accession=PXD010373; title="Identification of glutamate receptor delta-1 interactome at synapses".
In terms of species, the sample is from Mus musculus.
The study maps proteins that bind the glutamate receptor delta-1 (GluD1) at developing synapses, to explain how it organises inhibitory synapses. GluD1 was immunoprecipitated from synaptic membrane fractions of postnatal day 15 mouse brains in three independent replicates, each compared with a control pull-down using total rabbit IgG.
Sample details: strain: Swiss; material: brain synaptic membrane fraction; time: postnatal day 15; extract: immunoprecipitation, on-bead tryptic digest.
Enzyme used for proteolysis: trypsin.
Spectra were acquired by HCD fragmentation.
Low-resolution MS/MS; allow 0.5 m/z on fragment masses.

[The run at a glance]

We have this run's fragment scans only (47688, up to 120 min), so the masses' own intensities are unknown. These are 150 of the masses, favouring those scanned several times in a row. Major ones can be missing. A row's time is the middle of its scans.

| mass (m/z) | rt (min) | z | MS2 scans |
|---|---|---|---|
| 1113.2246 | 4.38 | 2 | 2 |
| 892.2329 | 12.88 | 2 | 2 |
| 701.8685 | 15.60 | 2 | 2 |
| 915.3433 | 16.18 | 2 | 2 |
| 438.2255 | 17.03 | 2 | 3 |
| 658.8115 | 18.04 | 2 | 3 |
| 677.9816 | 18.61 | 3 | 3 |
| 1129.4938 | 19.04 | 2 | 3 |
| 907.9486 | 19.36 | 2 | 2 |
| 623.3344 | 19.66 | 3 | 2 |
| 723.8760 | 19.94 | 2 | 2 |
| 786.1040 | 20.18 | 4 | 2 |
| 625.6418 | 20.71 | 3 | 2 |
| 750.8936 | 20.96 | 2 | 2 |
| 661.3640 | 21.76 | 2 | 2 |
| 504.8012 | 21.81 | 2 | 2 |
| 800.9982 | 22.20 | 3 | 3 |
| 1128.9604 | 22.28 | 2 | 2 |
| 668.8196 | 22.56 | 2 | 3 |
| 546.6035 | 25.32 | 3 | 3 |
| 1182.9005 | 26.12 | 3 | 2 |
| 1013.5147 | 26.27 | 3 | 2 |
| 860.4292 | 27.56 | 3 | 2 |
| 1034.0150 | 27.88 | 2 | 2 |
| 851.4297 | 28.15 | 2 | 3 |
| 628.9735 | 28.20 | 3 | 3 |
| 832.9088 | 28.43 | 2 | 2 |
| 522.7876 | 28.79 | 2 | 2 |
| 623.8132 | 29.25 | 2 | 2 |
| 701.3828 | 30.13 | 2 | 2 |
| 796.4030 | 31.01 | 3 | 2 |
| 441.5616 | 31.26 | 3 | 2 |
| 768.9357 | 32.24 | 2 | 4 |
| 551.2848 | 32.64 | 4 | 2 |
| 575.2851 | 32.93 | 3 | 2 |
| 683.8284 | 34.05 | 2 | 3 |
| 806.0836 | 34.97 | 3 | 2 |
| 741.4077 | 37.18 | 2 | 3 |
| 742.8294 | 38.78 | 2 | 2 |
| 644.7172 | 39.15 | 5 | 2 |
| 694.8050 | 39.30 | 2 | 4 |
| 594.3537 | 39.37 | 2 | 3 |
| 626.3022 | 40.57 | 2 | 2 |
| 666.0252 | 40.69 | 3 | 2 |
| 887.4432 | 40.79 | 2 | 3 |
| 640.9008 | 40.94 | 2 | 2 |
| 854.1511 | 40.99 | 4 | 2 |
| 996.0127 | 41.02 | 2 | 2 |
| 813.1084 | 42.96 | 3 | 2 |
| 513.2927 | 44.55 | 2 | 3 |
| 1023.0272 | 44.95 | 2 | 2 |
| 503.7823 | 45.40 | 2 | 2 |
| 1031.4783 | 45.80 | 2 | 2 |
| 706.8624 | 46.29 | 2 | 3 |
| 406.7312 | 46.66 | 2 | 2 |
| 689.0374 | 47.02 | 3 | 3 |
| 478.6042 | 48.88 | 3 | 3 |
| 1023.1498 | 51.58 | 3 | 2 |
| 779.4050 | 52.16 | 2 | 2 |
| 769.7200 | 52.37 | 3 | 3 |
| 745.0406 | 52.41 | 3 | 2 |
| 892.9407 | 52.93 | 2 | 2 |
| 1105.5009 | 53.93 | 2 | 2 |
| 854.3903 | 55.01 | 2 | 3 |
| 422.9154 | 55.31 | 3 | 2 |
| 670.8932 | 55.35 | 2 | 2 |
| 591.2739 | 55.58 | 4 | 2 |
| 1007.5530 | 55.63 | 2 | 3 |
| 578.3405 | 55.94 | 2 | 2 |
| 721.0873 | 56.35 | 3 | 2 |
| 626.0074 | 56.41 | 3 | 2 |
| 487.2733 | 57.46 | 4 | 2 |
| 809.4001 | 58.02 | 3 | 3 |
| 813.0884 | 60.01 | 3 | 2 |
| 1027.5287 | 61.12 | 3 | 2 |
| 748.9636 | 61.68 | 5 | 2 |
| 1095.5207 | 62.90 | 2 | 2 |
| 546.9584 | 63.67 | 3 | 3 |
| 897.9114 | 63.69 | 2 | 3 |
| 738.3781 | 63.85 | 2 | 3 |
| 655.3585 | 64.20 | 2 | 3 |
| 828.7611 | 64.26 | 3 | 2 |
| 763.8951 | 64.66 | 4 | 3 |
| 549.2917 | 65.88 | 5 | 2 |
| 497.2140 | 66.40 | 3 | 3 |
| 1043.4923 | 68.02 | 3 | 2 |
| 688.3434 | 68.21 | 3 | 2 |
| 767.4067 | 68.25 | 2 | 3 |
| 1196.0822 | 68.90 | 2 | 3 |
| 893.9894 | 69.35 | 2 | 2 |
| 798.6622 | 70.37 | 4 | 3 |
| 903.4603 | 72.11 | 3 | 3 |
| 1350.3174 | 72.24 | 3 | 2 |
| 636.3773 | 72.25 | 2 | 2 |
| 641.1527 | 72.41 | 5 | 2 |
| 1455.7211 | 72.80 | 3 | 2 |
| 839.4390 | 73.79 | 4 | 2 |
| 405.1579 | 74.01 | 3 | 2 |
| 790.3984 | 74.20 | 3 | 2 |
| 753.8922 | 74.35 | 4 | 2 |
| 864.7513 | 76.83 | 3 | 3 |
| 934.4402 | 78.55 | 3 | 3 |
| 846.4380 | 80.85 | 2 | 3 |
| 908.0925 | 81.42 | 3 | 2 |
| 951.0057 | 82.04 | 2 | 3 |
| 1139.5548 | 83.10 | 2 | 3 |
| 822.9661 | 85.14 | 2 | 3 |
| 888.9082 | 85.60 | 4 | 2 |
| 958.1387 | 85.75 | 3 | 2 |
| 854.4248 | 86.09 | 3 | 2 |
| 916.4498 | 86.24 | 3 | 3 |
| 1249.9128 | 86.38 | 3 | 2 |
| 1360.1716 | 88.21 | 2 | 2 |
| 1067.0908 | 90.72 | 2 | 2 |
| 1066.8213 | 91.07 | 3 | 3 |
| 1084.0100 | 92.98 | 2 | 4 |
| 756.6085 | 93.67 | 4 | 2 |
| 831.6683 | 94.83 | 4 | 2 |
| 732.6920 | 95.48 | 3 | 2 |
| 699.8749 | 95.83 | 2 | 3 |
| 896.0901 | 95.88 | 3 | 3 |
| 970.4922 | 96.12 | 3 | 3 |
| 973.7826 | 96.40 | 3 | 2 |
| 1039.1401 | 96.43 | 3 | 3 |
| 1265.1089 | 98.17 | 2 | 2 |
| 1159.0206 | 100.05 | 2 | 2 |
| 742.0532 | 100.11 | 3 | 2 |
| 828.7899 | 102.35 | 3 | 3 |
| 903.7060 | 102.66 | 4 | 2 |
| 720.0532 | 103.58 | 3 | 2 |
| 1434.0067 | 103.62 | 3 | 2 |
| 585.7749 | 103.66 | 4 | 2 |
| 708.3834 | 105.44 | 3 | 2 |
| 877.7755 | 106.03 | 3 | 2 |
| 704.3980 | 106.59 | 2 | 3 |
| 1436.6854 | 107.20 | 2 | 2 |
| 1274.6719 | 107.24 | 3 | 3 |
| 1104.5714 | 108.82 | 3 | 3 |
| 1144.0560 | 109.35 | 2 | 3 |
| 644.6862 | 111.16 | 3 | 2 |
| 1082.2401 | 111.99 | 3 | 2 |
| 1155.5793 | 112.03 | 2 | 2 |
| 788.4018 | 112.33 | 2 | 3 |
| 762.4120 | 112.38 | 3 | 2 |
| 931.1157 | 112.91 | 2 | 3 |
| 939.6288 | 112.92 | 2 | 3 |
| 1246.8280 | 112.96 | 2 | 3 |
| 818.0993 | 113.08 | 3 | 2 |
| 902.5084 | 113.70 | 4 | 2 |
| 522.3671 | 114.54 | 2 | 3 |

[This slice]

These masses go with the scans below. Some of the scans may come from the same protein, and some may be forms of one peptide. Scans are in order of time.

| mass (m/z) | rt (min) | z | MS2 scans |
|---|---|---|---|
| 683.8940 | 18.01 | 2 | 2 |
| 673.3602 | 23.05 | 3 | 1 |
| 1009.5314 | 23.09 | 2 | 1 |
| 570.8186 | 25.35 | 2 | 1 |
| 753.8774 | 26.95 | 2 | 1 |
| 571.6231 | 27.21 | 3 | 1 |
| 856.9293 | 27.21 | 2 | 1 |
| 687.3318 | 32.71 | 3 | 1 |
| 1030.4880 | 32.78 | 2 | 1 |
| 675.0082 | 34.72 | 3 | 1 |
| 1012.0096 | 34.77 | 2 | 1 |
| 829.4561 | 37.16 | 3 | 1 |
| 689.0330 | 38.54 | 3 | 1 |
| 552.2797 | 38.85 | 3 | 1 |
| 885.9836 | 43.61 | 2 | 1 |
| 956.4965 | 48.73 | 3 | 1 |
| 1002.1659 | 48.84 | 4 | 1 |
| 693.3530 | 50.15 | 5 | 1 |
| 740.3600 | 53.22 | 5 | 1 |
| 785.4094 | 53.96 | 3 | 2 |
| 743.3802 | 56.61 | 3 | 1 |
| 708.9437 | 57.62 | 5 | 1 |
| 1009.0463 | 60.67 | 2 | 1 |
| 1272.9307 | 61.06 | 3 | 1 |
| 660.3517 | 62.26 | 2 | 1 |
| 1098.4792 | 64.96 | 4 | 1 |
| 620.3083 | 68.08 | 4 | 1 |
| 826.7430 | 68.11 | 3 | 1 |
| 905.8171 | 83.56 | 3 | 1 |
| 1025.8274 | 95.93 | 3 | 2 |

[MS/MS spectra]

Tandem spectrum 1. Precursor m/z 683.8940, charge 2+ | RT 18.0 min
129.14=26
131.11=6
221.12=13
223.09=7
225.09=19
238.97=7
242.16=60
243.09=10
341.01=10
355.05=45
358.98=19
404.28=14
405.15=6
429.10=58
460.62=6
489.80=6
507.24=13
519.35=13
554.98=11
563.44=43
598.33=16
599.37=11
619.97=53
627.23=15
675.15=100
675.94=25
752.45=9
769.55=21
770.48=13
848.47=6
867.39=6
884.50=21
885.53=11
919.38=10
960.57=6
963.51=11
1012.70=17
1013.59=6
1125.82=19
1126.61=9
Top candidate: IQLKDHIDRTK, 0.99
Source protein: Traf2 and NCK-interacting protein kinase (Tnik, P83510)
Annotated peaks:
404.28,y3
519.35,y4
769.55,y6
884.50,y7
1012.70,y8
1125.82,y9
563.44,y9^2+
242.16,b2
598.33,b5
848.47,b7
963.51,b8
129.14,y1-H2O
752.45,y6-NH3
867.39,y7-NH3
225.09,b2-NH3
675.15,precursor-H2O^2+
770.48,y6 iso1
885.53,y7 iso1
1013.59,y8 iso1

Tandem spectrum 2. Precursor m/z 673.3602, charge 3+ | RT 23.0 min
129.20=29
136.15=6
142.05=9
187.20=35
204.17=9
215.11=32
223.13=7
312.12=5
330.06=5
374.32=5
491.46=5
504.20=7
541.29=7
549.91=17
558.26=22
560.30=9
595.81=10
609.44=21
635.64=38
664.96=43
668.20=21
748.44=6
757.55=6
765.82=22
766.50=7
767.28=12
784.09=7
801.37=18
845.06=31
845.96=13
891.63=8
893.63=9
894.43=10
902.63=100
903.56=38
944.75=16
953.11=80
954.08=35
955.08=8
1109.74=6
Top candidate: ITDSAGHILYAKEDATKGK, 0.90
Source protein: Transmembrane emp24 domain-containing protein 10 (Tmed10, Q9D1D4)
Annotated peaks:
204.17,y2
504.20,y5
748.44,y7
765.82,y14^2+
801.37,y15^2+
845.06,y16^2+
902.63,y17^2+
953.11,y18^2+
215.11,b2
330.06,b3
129.20,y1-H2O
893.63,y17-H2O^2+
312.12,b3-H2O
187.20,a2
767.28,a8
635.64,b12^2+ or y18^3+
136.15,Imm-Y

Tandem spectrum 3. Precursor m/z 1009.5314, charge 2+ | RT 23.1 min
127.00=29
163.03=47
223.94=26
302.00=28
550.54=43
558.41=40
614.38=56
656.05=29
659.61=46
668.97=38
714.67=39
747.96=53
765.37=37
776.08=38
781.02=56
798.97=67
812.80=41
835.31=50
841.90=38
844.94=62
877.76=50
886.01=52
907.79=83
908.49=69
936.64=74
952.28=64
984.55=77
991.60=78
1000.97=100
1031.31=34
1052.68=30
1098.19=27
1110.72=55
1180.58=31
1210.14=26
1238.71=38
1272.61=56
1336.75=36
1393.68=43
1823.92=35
Top candidate: ITDSAGHILYAKEDATKGK, 0.90
Source protein: Transmembrane emp24 domain-containing protein 10 (Tmed10, Q9D1D4)
Annotated peaks:
1110.72,y10
1336.75,y12
668.97,y12^2+
844.94,y16^2+
908.49,b9
936.64,b18^2+
302.00,a3

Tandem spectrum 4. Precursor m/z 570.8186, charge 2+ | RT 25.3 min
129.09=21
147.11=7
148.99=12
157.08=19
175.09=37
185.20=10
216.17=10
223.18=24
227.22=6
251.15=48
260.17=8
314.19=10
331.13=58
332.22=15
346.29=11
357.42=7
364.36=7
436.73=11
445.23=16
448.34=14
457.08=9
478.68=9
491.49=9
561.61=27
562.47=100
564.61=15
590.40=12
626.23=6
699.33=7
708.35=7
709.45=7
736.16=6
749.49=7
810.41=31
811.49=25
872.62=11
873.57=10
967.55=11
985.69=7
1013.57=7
Top candidate: HLLMSIDRR, 0.70
Source protein: Small ribosomal subunit protein uS15m (Mrps15, Q9DC71), if the peptide is right
Annotated peaks:
175.09,y1
331.13,y2
251.15,b2
364.36,b3
810.41,b7
157.08,y1-H2O
314.19,y2-NH3
436.73,y7-H2O^2+
985.69,y8-H2O
346.29,b3-H2O
223.18,a2
561.61,precursor-H2O^2+

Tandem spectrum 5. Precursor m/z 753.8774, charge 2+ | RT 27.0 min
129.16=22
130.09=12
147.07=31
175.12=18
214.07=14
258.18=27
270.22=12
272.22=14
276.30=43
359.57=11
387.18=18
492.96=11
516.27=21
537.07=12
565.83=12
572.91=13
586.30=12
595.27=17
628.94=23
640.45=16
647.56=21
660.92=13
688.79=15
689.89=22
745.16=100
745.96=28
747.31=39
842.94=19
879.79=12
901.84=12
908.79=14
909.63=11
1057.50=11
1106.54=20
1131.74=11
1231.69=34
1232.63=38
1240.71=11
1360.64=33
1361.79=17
Top candidate: EGTLMIRETAEEK, 0.90
Source protein: Traf2 and NCK-interacting protein kinase (Tnik, P83510)
Annotated peaks:
147.07,y1
276.30,y2
1106.54,y9
660.92,y11^2+
516.27,b9^2+
1231.69,b11
1360.64,b12
129.16,y1-H2O
258.18,y2-H2O
387.18,y3-H2O
270.22,b3-H2O
745.16,precursor-H2O^2+
1361.79,b12 iso1

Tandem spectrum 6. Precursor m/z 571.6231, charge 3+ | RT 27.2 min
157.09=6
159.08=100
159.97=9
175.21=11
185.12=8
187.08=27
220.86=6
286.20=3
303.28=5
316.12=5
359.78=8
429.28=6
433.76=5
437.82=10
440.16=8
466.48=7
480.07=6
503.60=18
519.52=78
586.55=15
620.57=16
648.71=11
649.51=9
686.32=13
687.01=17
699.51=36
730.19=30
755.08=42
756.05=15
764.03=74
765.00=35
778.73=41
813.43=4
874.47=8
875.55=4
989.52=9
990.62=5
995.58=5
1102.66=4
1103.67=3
Top candidate: SVETGHLDGVFMHKR, 0.99
Source protein: Traf2 and NCK-interacting protein kinase (Tnik, P83510) (or a close relative)
Annotated peaks:
175.21,y1
303.28,y2
220.86,y3^2+
359.78,y5^2+
874.47,y7
437.82,y7^2+
989.52,y8
1102.66,y9
620.57,y10^2+
648.71,y11^2+
699.51,y12^2+
764.03,y13^2+
813.43,y14^2+
187.08,b2
316.12,b3
995.58,b10
157.09,y1-H2O
755.08,y13-H2O^2+
159.08,a2
440.16,y3 or b9-H2O^2+
875.55,y7 iso1
990.62,y8 iso1
1103.67,y9 iso1

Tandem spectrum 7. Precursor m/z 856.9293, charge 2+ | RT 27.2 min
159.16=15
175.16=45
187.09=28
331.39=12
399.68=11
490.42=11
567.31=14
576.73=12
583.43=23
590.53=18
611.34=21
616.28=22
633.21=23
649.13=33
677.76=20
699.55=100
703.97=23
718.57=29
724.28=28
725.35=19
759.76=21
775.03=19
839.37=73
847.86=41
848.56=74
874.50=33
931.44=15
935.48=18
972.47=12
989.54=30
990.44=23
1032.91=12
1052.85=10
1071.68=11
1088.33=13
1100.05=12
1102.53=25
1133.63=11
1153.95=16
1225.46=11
Same neutral mass as scan 6, at another charge and at about the same time. Recurring here: that scan's b2, y1, y7, y8, y9, y11^2+ and y12^2+.
Top candidate: SVETGHLDGVFMHKR, 0.99
Source protein: Traf2 and NCK-interacting protein kinase (Tnik, P83510) (or a close relative)
Annotated peaks:
175.16,y1
718.57,y5
874.50,y7
989.54,y8
1102.53,y9
649.13,y11^2+
699.55,y12^2+
187.09,b2
611.34,b6
724.28,b7
839.37,b8
972.47,y8-NH3
159.16,a2
847.86,precursor-H2O^2+
990.44,y8 iso1

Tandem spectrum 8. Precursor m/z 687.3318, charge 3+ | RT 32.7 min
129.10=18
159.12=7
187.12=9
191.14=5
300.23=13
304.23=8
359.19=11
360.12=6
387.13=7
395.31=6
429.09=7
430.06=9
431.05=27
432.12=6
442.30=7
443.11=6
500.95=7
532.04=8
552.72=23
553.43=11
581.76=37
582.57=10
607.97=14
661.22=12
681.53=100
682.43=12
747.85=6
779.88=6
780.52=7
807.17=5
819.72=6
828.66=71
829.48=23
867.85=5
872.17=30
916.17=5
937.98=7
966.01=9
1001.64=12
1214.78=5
Top candidate: EGMSPSEKPAWAKEVEER, 0.99
Source protein: Traf2 and NCK-interacting protein kinase (Tnik, P83510)
Annotated peaks:
304.23,y2
532.04,y4
661.22,y5
395.31,y6^2+
431.05,y7^2+
1214.78,y10
607.97,y10^2+
779.88,y13^2+
828.66,y14^2+
552.72,y14^3+
872.17,y15^2+
581.76,y15^3+
966.01,y17^2+
187.12,b2
300.23,b3-H2O
387.13,b4-H2O
681.53,precursor-H2O^3+

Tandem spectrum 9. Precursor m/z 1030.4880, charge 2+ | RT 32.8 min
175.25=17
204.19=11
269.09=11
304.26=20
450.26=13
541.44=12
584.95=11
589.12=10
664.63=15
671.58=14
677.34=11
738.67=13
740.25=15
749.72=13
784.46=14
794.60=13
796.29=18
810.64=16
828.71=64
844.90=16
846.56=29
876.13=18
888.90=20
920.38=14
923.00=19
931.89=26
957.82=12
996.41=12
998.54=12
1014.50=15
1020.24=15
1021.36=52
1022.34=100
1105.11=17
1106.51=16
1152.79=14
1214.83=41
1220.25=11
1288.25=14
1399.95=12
Same neutral mass as scan 8, in a different charge state and at about the same time. Recurring here: that scan's y2, y10 and y14^2+.
Top candidate: EGMSPSEKPAWAKEVEER, 0.90
Source protein: Traf2 and NCK-interacting protein kinase (Tnik, P83510)
Annotated peaks:
175.25,y1
304.26,y2
1214.83,y10
828.71,y14^2+
589.12,b6
846.56,b8
1014.50,b10
1399.95,b13
996.41,b10-H2O
1021.36,precursor-H2O^2+

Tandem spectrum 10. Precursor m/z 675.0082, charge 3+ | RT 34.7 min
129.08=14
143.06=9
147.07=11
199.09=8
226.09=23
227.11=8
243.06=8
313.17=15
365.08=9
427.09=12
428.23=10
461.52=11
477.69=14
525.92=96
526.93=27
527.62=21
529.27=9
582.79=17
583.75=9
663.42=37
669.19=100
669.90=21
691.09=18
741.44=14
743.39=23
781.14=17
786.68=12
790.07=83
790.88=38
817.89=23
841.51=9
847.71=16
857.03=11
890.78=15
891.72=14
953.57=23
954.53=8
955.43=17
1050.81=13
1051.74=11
Top candidate: QNSDPTSENPPLPTRIEK, 0.99
Source protein: Traf2 and NCK-interacting protein kinase (Tnik, P83510)
Annotated peaks:
147.07,y1
743.39,y6
953.57,y8
1050.81,y9
525.92,y9^2+
582.79,y10^2+
691.09,y12^2+
741.44,y13^2+
790.07,y14^2+
847.71,y15^2+
890.78,y16^2+
243.06,b2
817.89,b15^2+
129.08,y1-H2O
781.14,y14-H2O^2+
226.09,b2-NH3
427.09,b4-H2O
955.43,b9-H2O
669.19,precursor-H2O^3+
954.53,y8 iso1

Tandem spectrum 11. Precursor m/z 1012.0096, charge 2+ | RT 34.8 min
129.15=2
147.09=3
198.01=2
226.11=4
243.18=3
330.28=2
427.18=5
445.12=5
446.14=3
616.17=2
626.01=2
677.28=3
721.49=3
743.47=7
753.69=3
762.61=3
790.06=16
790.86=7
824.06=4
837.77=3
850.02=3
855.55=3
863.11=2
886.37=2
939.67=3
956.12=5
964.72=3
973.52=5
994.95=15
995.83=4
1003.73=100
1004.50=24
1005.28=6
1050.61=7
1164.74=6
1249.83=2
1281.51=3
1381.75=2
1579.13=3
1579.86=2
The same neutral mass as scan 10, at another charge and at about the same time. The peaks in common include that scan's b2, y1, y6, y9 and y14^2+.
Top candidate: QNSDPTSENPPLPTRIEK, 0.90
Source protein: Traf2 and NCK-interacting protein kinase (Tnik, P83510)
Annotated peaks:
147.09,y1
743.47,y6
1050.61,y9
1164.74,y10
790.06,y14^2+
243.18,b2
330.28,b3
445.12,b4
973.52,b9
129.15,y1-H2O
226.11,b2-NH3
427.18,b4-H2O

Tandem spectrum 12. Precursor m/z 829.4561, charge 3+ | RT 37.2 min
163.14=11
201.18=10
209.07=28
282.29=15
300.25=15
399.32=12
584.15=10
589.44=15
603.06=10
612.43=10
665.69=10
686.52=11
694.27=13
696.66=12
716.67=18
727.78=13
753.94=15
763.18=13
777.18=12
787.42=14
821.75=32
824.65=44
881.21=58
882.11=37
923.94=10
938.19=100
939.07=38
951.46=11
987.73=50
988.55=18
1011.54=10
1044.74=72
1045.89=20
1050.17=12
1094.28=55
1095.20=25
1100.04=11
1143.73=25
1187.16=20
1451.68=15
Top candidate: ISVVNVNPTNIRPHSDTPEIRK, 0.90
Source protein: Traf2 and NCK-interacting protein kinase (Tnik, P83510)
Annotated peaks:
881.21,y15^2+
938.19,y16^2+
987.73,y17^2+
1044.74,y18^2+
1094.28,y19^2+
1143.73,y20^2+
1187.16,y21^2+
201.18,b2
300.25,b3
612.43,b6
282.29,b3-H2O
399.32,b4 or y3-NH3
694.27,b13-H2O^2+ or b13-NH3^2+

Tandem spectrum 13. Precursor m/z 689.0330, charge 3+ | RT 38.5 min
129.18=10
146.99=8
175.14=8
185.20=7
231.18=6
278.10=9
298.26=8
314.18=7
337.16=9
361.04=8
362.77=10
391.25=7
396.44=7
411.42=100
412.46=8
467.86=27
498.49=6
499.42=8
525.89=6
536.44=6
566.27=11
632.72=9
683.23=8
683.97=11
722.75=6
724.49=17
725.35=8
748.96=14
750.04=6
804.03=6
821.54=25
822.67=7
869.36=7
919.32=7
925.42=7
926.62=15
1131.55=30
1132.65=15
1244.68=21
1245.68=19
Top candidate: SSWLRQEEDIPPKVPQR, 0.90
Source protein: Traf2 and NCK-interacting protein kinase (Tnik, P83510)
Annotated peaks:
499.42,y4
314.18,y5^2+
724.49,y6
362.77,y6^2+
821.54,y7
411.42,y7^2+
467.86,y8^2+
361.04,b3
1131.55,b9
566.27,b9^2+
1244.68,b10
146.99,a2
175.14,y1 or b2
683.23,precursor-H2O^3+
725.35,y6 iso1
822.67,y7 iso1
1132.65,b9 iso1
1245.68,b10 iso1

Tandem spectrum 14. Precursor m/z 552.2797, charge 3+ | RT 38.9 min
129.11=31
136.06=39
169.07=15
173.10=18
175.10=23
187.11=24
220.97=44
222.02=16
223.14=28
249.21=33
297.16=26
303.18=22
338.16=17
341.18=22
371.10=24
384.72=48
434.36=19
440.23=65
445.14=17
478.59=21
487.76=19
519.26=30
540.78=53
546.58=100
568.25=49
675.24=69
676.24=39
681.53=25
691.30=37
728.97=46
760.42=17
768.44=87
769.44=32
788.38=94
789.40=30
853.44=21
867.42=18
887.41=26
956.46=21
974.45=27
Top candidate: (-17.03)-QERDYLVSLQHQR, 0.99
Source protein: Traf2 and NCK-interacting protein kinase (Tnik, P83510)
Annotated peaks:
175.10,y1
303.18,y2
440.23,y3
568.25,y4
681.53,y5
341.18,y5^2+
768.44,y6
384.72,y6^2+
867.42,y7
434.36,y7^2+
675.24,b5
338.16,b5^2+
788.38,b6
887.41,b7
974.45,b8
487.76,b8^2+
223.14,b2-H2O
956.46,b8-H2O
546.58,precursor-H2O^3+
136.06,Imm-Y
676.24,b5 iso1
769.44,y6 iso1
789.40,b6 iso1

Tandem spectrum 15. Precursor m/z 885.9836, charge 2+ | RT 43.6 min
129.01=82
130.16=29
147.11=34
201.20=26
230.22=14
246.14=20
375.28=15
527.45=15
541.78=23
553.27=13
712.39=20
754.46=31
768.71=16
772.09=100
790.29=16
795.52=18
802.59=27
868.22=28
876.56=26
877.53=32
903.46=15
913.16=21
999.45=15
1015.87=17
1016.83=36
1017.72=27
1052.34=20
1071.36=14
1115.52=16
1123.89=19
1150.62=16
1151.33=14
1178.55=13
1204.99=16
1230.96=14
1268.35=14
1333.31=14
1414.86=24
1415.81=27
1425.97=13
Top candidate: DIKGQNVLLTENAEVK, 0.99
Source protein: Traf2 and NCK-interacting protein kinase (Tnik, P83510) (or a close relative)
Annotated peaks:
147.11,y1
246.14,y2
375.28,y3
790.29,y7
903.46,y8
1016.83,y9
1115.52,y10
1414.86,y13
772.09,y14^2+
541.78,b10^2+
129.01,y1-H2O
999.45,y9-NH3
754.46,b14-H2O^2+
201.20,a2
1017.72,y9 iso1

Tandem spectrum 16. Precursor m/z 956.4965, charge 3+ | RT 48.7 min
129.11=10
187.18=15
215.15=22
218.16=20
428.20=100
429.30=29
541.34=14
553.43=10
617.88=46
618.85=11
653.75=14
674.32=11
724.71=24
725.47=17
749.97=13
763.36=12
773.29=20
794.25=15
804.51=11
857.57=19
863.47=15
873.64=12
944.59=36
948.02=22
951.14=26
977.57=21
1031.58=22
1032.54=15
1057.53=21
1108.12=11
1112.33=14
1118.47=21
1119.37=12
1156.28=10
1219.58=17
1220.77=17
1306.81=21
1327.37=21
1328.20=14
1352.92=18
Top candidate: LTPANRPINPSTGELSTSSSSNDIPIAK, 0.99
Source protein: Mutated in colorectal cancers (Mcc, E9PWI3)
Annotated peaks:
218.16,y2
428.20,y4
541.34,y5
857.57,y8
944.59,y9
1031.58,y10
1118.47,y11
1219.58,y12
653.75,y13^2+
1108.12,y22^2+
1327.37,y26^2+
215.15,b2
863.47,b8
977.57,b9
724.71,b14^2+
1220.77,b24^2+
129.11,y1-H2O
1057.53,b10-NH3
187.18,a2
429.30,y4 iso1
1032.54,y10 iso1
1119.37,y11 iso1

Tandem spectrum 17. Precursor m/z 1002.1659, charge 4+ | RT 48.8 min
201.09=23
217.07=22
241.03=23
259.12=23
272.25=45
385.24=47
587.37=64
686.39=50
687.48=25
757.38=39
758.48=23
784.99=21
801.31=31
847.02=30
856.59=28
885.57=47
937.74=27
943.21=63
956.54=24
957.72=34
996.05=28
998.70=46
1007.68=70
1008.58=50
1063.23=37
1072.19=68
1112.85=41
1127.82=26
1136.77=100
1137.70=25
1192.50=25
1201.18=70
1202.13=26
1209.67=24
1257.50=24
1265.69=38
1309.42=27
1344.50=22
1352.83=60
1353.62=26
Top candidate: VTDYSSSSEESESSEEEEEDGESETHDGTVAVSDIPR via the M+1 peak, 0.99
Source protein: Traf2 and NCK-interacting protein kinase (Tnik, P83510)
Annotated peaks:
272.25,y2
385.24,y3
587.37,y5
686.39,y6
757.38,y7
856.59,y8
957.72,y9
885.57,y17^2+
943.21,y18^2+
1007.68,y19^2+
1072.19,y20^2+
1136.77,y21^2+
1201.18,y22^2+
801.31,y22^3+
1265.69,y23^2+
1309.42,y24^2+
1352.83,y25^2+
201.09,b2
956.54,b9
1127.82,y21-H2O^2+
1192.50,y22-NH3^2+ or y22-H2O^2+
687.48,y6 iso1
758.48,y7 iso1

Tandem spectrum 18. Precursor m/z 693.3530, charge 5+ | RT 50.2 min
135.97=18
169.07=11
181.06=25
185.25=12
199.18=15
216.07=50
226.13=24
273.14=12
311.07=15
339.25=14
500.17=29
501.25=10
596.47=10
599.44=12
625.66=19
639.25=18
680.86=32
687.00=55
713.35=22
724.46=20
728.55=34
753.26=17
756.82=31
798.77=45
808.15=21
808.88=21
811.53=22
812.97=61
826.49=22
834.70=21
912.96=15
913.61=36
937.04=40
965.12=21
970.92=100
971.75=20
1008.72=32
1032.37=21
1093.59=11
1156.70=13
Top candidate: SQGPALTASQSVHEQPTKGLSGFQEALNVTSHR, 0.90
Source protein: Traf2 and NCK-interacting protein kinase (Tnik, P83510)
Annotated peaks:
500.17,y4
599.44,y5
713.35,y6
826.49,y7
937.04,y26^3+
216.07,b2
273.14,b3
199.18,b2-NH3
501.25,y4 iso1

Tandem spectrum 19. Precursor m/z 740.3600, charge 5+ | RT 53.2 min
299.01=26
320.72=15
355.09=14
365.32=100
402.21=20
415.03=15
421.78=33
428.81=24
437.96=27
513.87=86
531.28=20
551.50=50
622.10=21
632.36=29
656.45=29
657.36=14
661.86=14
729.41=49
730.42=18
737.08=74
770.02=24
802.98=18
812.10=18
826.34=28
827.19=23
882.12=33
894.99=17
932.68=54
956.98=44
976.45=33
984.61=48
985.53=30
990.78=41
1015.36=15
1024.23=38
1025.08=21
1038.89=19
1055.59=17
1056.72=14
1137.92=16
Top candidate: RSGHSDSN(+0.98)GFAGHINLPDLVQQSHSPAGTPTEGLGR, 0.75
Source protein: Traf2 and NCK-interacting protein kinase (Tnik, P83510), if the peptide is right
Annotated peaks:
402.21,y4
531.28,y5
632.36,y6
729.41,y7
365.32,y7^2+
1055.59,y11
812.10,y16^2+
1024.23,y20^2+
1137.92,y22^2+
320.72,b6^2+
421.78,b8^2+
656.45,b13^2+
770.02,b15^2+
826.34,b16^2+
932.68,b18^2+
1038.89,b20^2+
882.12,b25^3+
956.98,b28^3+
990.78,b29^3+
622.10,b18^3+ or b6-H2O
737.08,precursor-H2O^5+
730.42,y7 iso1
1056.72,y11 iso1

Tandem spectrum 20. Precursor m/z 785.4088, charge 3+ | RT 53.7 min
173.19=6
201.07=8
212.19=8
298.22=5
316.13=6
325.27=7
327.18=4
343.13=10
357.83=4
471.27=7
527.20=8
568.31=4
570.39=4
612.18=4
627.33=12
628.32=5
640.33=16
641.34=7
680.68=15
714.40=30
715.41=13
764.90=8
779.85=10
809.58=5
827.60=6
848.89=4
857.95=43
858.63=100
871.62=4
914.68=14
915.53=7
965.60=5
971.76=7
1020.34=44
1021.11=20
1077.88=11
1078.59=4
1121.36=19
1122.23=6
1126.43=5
Top candidate: ISDPNLPPRSESFSISGVQPAR, 0.99
Source protein: Traf2 and NCK-interacting protein kinase (Tnik, P83510)
Annotated peaks:
343.13,y3
471.27,y4
570.39,y5
627.33,y6
714.40,y7
357.83,y7^2+
827.60,y8
857.95,y16^2+
914.68,y17^2+
971.76,y18^2+
1020.34,y19^2+
680.68,y19^3+
1077.88,y20^2+
1121.36,y21^2+
201.07,b2
316.13,b3
527.20,b5
640.33,b6
325.27,y3-H2O
848.89,y16-H2O^2+
298.22,b3-H2O
173.19,a2
779.85,precursor-H2O^3+
628.32,y6 iso1
641.34,b6 iso1
715.41,y7 iso1

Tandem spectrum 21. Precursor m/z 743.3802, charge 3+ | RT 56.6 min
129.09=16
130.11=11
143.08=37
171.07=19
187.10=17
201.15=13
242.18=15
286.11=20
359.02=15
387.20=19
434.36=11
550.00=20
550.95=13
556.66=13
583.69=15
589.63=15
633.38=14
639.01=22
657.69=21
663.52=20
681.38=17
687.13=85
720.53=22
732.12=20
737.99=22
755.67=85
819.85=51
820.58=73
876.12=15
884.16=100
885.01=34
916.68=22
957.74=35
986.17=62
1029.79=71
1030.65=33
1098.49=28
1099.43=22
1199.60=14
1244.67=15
Top candidate: GLSGFQEALNVTSHRVEMPR, 0.90
Source protein: Traf2 and NCK-interacting protein kinase (Tnik, P83510)
Annotated peaks:
663.52,y11^2+
755.67,y13^2+
819.85,y14^2+
884.16,y15^2+
957.74,y16^2+
639.01,y16^3+
986.17,y17^2+
657.69,y17^3+
1029.79,y18^2+
687.13,y18^3+
171.07,b2
1098.49,b11-H2O
550.00,b11-H2O^2+
1199.60,b12-H2O
143.08,a2
1099.43,b11-H2O iso1

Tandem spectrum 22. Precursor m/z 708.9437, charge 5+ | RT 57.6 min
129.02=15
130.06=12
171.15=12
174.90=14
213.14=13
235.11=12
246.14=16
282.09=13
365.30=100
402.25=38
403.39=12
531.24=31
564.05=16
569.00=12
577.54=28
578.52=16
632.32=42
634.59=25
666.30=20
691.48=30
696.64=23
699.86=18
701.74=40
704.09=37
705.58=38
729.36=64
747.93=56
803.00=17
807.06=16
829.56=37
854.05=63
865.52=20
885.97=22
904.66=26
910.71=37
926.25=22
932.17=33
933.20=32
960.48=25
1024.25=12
Top candidate: SGHSDSNGFAGHINLPDLVQQSHSPAGTPTEGLGR, 0.90
Source protein: Traf2 and NCK-interacting protein kinase (Tnik, P83510)
Annotated peaks:
402.25,y4
531.24,y5
632.32,y6
729.36,y7
365.30,y7^2+
282.09,b3
691.48,b14^2+
854.05,b17^2+
910.71,b18^2+
829.56,b24^3+
904.66,b27^3+
747.93,b15^2+ or y15^2+
1024.25,y20^2+ or b20^2+
705.58,precursor-H2O^5+
403.39,y4 iso1

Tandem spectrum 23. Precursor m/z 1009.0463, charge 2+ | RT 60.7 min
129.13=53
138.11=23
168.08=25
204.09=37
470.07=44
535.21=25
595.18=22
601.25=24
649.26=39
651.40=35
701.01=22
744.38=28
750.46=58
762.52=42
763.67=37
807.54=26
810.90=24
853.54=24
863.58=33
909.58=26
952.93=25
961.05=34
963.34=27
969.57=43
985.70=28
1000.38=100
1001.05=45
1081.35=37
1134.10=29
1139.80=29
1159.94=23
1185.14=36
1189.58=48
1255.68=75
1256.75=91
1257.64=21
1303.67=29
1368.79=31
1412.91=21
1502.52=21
Top candidate: EYKDIIPNIEKVDDVVK, 0.60
Source protein: Small ribosomal subunit protein uS15m (Mrps15, Q9DC71), if the peptide is right
Annotated peaks:
1255.68,y11
1368.79,y12
649.26,b5
762.52,b6
129.13,y1-H2O
744.38,b6-H2O
1000.38,precursor-H2O^2+

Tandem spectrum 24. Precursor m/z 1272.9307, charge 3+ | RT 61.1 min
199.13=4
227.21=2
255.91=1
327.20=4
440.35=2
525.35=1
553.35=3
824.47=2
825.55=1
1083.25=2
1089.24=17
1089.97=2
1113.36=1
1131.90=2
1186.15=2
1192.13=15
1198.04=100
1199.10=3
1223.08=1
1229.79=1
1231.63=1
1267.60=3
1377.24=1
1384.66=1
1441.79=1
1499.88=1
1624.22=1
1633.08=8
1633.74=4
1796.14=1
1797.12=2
Top candidate: LIPTGAPGNNEQYNMGMVGTHGLETSHADTFGGSISR, 0.60
Source protein: Traf2 and NCK-interacting protein kinase (Tnik, P83510), if the peptide is right
Annotated peaks:
824.47,y8
1633.08,y31^2+
1089.24,y31^3+
227.21,b2
553.35,b6
1186.15,b35^3+
199.13,a2
825.55,y8 iso1

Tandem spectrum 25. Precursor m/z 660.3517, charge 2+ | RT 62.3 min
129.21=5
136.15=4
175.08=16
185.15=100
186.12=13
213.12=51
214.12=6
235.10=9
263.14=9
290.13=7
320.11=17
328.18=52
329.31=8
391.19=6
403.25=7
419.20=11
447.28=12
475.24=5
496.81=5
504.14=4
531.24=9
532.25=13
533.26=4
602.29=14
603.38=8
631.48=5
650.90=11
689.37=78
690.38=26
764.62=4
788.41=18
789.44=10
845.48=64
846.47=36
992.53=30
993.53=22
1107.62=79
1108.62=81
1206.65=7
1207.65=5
Top candidate: LVDFGVSAQLDR, 0.99
Source protein: Traf2 and NCK-interacting protein kinase (Tnik, P83510) (or a close relative)
Annotated peaks:
175.08,y1
290.13,y2
403.25,y3
531.24,y4
602.29,y5
689.37,y6
788.41,y7
845.48,y8
992.53,y9
496.81,y9^2+
1107.62,y10
1206.65,y11
213.12,b2
328.18,b3
475.24,b4
532.25,b5
631.48,b6
789.44,b8
185.15,a2
447.28,a4
504.14,a5
533.26,b5 iso1
690.38,y6 iso1
846.47,y8 iso1
993.53,y9 iso1
1207.65,y11 iso1

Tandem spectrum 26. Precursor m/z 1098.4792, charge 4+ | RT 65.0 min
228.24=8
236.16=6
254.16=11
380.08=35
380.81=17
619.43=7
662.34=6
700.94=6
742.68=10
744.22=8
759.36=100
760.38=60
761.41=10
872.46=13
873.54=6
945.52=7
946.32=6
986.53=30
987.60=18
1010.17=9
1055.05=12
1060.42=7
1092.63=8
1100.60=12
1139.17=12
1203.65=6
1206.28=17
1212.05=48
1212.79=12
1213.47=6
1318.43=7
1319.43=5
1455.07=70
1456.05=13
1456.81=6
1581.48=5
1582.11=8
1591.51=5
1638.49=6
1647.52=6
Top candidate: RGEKDETEYEYSGSEEEEEENDSGEPSSILNLPGESTLR, 0.90
Source protein: Traf2 and NCK-interacting protein kinase (Tnik, P83510)
Annotated peaks:
662.34,y6
759.36,y7
380.08,y7^2+
872.46,y8
986.53,y9
1212.79,y11
742.68,y14^2+
236.16,b4^2+
619.43,b10^2+
700.94,b11^2+
744.22,b12^2+
1010.17,b17^2+
1139.17,b19^2+
1203.65,b20^2+
1318.43,b22^2+
1060.42,b28^3+
760.38,y7 iso1
873.54,y8 iso1
987.60,y9 iso1

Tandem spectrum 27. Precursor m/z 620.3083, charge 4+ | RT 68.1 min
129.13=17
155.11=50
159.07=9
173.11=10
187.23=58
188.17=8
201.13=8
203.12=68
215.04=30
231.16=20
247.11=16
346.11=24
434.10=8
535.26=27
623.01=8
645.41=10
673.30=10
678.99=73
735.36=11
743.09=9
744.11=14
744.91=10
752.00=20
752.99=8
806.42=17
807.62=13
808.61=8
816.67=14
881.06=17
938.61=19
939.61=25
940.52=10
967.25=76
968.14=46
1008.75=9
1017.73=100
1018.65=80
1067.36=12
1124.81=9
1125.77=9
Top candidate: VMDVTGDEEEEIKQEINMLKK, 0.90
Source protein: Traf2 and NCK-interacting protein kinase (Tnik, P83510)
Annotated peaks:
623.01,y10^2+
752.00,y12^2+
816.67,y13^2+
881.06,y14^2+
938.61,y15^2+
967.25,y16^2+
1017.73,y17^2+
678.99,y17^3+
1067.36,y18^2+
1124.81,y19^2+
231.16,b2
346.11,b3
129.13,y1-H2O
743.09,y12-H2O^2+
1008.75,y17-H2O^2+
203.12,a2

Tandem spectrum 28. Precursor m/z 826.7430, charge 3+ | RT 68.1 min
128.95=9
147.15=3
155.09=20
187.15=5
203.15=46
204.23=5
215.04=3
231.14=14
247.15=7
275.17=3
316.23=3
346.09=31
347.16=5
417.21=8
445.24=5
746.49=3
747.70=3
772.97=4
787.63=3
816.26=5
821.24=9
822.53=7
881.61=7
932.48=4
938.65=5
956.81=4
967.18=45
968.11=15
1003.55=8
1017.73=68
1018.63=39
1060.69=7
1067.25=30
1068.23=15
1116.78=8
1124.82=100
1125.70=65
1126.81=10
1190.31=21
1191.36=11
Same neutral mass as scan 27, in a different charge state and at about the same time. The peaks in common include scan 27's b2, b3, y15^2+, y16^2+, y17^2+, y18^2+ and y19^2+.
Top candidate: VMDVTGDEEEEIKQEINMLKK, 0.99
Source protein: Traf2 and NCK-interacting protein kinase (Tnik, P83510)
Annotated peaks:
147.15,y1
275.17,y2
746.49,y6
1003.55,y8
938.65,y15^2+
967.18,y16^2+
1017.73,y17^2+
1067.25,y18^2+
1124.82,y19^2+
1190.31,y20^2+
231.14,b2
346.09,b3
445.24,b4
128.95,y1-H2O
203.15,a2
417.21,a4

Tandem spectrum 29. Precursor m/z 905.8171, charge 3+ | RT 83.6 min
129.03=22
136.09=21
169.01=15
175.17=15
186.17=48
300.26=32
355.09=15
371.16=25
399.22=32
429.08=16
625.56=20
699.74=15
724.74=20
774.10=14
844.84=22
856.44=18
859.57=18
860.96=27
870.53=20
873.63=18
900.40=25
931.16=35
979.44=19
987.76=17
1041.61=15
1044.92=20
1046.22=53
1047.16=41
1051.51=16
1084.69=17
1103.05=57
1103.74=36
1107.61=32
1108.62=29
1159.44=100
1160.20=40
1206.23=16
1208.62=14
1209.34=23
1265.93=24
Top candidate: GQNVLLTENAEVKLVDFGVSAQLDR, 0.99
Source protein: Traf2 and NCK-interacting protein kinase (Tnik, P83510) (or a close relative)
Annotated peaks:
175.17,y1
1107.61,y10
724.74,y13^2+
774.10,y14^2+
931.16,y17^2+
1046.22,y19^2+
1103.05,y20^2+
1159.44,y21^2+
1208.62,y22^2+
1265.93,y23^2+
186.17,b2
300.26,b3
399.22,b4
625.56,b6

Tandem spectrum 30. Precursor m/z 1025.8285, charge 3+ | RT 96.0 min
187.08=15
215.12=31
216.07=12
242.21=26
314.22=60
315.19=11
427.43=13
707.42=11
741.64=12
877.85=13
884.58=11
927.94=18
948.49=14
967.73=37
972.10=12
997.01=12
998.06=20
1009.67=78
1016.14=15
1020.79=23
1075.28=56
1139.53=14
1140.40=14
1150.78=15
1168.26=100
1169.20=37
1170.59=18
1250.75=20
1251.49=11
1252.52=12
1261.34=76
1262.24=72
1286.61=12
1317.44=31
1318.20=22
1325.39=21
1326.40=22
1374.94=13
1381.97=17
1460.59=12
Top candidate: DVVLQWGEMPTSVAYIHSNQIMGWGEK, 0.90
Source protein: Traf2 and NCK-interacting protein kinase (Tnik, P83510)
Annotated peaks:
707.42,y6
948.49,y8
1286.61,y11
1009.67,y18^2+
1075.28,y19^2+
1139.53,y20^2+
1168.26,y21^2+
1261.34,y22^2+
1325.39,y23^2+
1381.97,y24^2+
215.12,b2
314.22,b3
427.43,b4
741.64,b6
1250.75,b22^2+
187.08,a2

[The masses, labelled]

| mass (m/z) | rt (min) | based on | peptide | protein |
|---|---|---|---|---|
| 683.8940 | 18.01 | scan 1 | IQLKDHIDRTK | Tnik |
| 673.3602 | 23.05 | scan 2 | ITDSAGHILYAKEDATKGK | Tmed10 |
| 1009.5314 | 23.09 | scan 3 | ITDSAGHILYAKEDATKGK | Tmed10 |
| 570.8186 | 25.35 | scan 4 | HLLMSIDRR (uncertain) | Mrps15, if the peptide is right |
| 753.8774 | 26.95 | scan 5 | EGTLMIRETAEEK | Tnik |
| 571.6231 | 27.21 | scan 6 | SVETGHLDGVFMHKR | Tnik (or a close relative) |
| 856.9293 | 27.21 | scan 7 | SVETGHLDGVFMHKR | Tnik (or a close relative) |
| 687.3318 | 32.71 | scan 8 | EGMSPSEKPAWAKEVEER | Tnik |
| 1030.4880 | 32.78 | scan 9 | EGMSPSEKPAWAKEVEER | Tnik |
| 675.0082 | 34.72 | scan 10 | QNSDPTSENPPLPTRIEK | Tnik |
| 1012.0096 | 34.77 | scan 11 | QNSDPTSENPPLPTRIEK | Tnik |
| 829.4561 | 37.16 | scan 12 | ISVVNVNPTNIRPHSDTPEIRK | Tnik |
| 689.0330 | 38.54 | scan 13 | SSWLRQEEDIPPKVPQR | Tnik |
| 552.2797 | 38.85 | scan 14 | (-17.03)-QERDYLVSLQHQR | Tnik |
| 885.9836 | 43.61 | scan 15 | DIKGQNVLLTENAEVK | Tnik (or a close relative) |
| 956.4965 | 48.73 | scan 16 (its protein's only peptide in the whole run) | LTPANRPINPSTGELSTSSSSNDIPIAK | Mcc (rests on one peptide) |
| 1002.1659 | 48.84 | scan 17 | VTDYSSSSEESESSEEEEEDGESETHDGTVAVSDIPR via the M+1 peak | Tnik |
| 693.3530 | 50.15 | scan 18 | SQGPALTASQSVHEQPTKGLSGFQEALNVTSHR | Tnik |
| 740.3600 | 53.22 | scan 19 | RSGHSDSN(+0.98)GFAGHINLPDLVQQSHSPAGTPTEGLGR (uncertain) | Tnik, if the peptide is right |
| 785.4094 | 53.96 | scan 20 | ISDPNLPPRSESFSISGVQPAR | Tnik |
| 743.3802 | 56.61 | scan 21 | GLSGFQEALNVTSHRVEMPR | Tnik |
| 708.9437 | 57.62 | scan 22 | SGHSDSNGFAGHINLPDLVQQSHSPAGTPTEGLGR | Tnik |
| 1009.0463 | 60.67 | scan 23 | EYKDIIPNIEKVDDVVK (uncertain) | Mrps15, if the peptide is right |
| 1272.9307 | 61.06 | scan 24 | LIPTGAPGNNEQYNMGMVGTHGLETSHADTFGGSISR (uncertain) | Tnik, if the peptide is right |
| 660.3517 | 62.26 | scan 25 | LVDFGVSAQLDR | Tnik (or a close relative) |
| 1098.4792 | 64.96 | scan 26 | RGEKDETEYEYSGSEEEEEENDSGEPSSILNLPGESTLR | Tnik |
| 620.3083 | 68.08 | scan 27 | VMDVTGDEEEEIKQEINMLKK | Tnik |
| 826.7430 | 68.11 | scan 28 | VMDVTGDEEEEIKQEINMLKK | Tnik |
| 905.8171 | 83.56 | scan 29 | GQNVLLTENAEVKLVDFGVSAQLDR | Tnik (or a close relative) |
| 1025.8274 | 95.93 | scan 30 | DVVLQWGEMPTSVAYIHSNQIMGWGEK | Tnik |

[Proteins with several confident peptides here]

- Scans 1, 5, 6, 7, 8, 9, 10, 11, 12, 13, 14, 15, 17, 18, 20, 21, 22, 25, 26, 27, 28, 29 and 30: 19 peptides of Traf2 and NCK-interacting protein kinase (Tnik, P83510). These scans cover residues 55-75, 153-180, 300-310, 313-351, 466-478, 494-511, 530-551, 571-626, 630-646, 789-825, 863-875, 878-912, 983-1004, 1237-1263 and 1269-1283 of its 1323 residues. 4 of the peptides could also come from a close relative. Scans 19 and 24 may belong here too.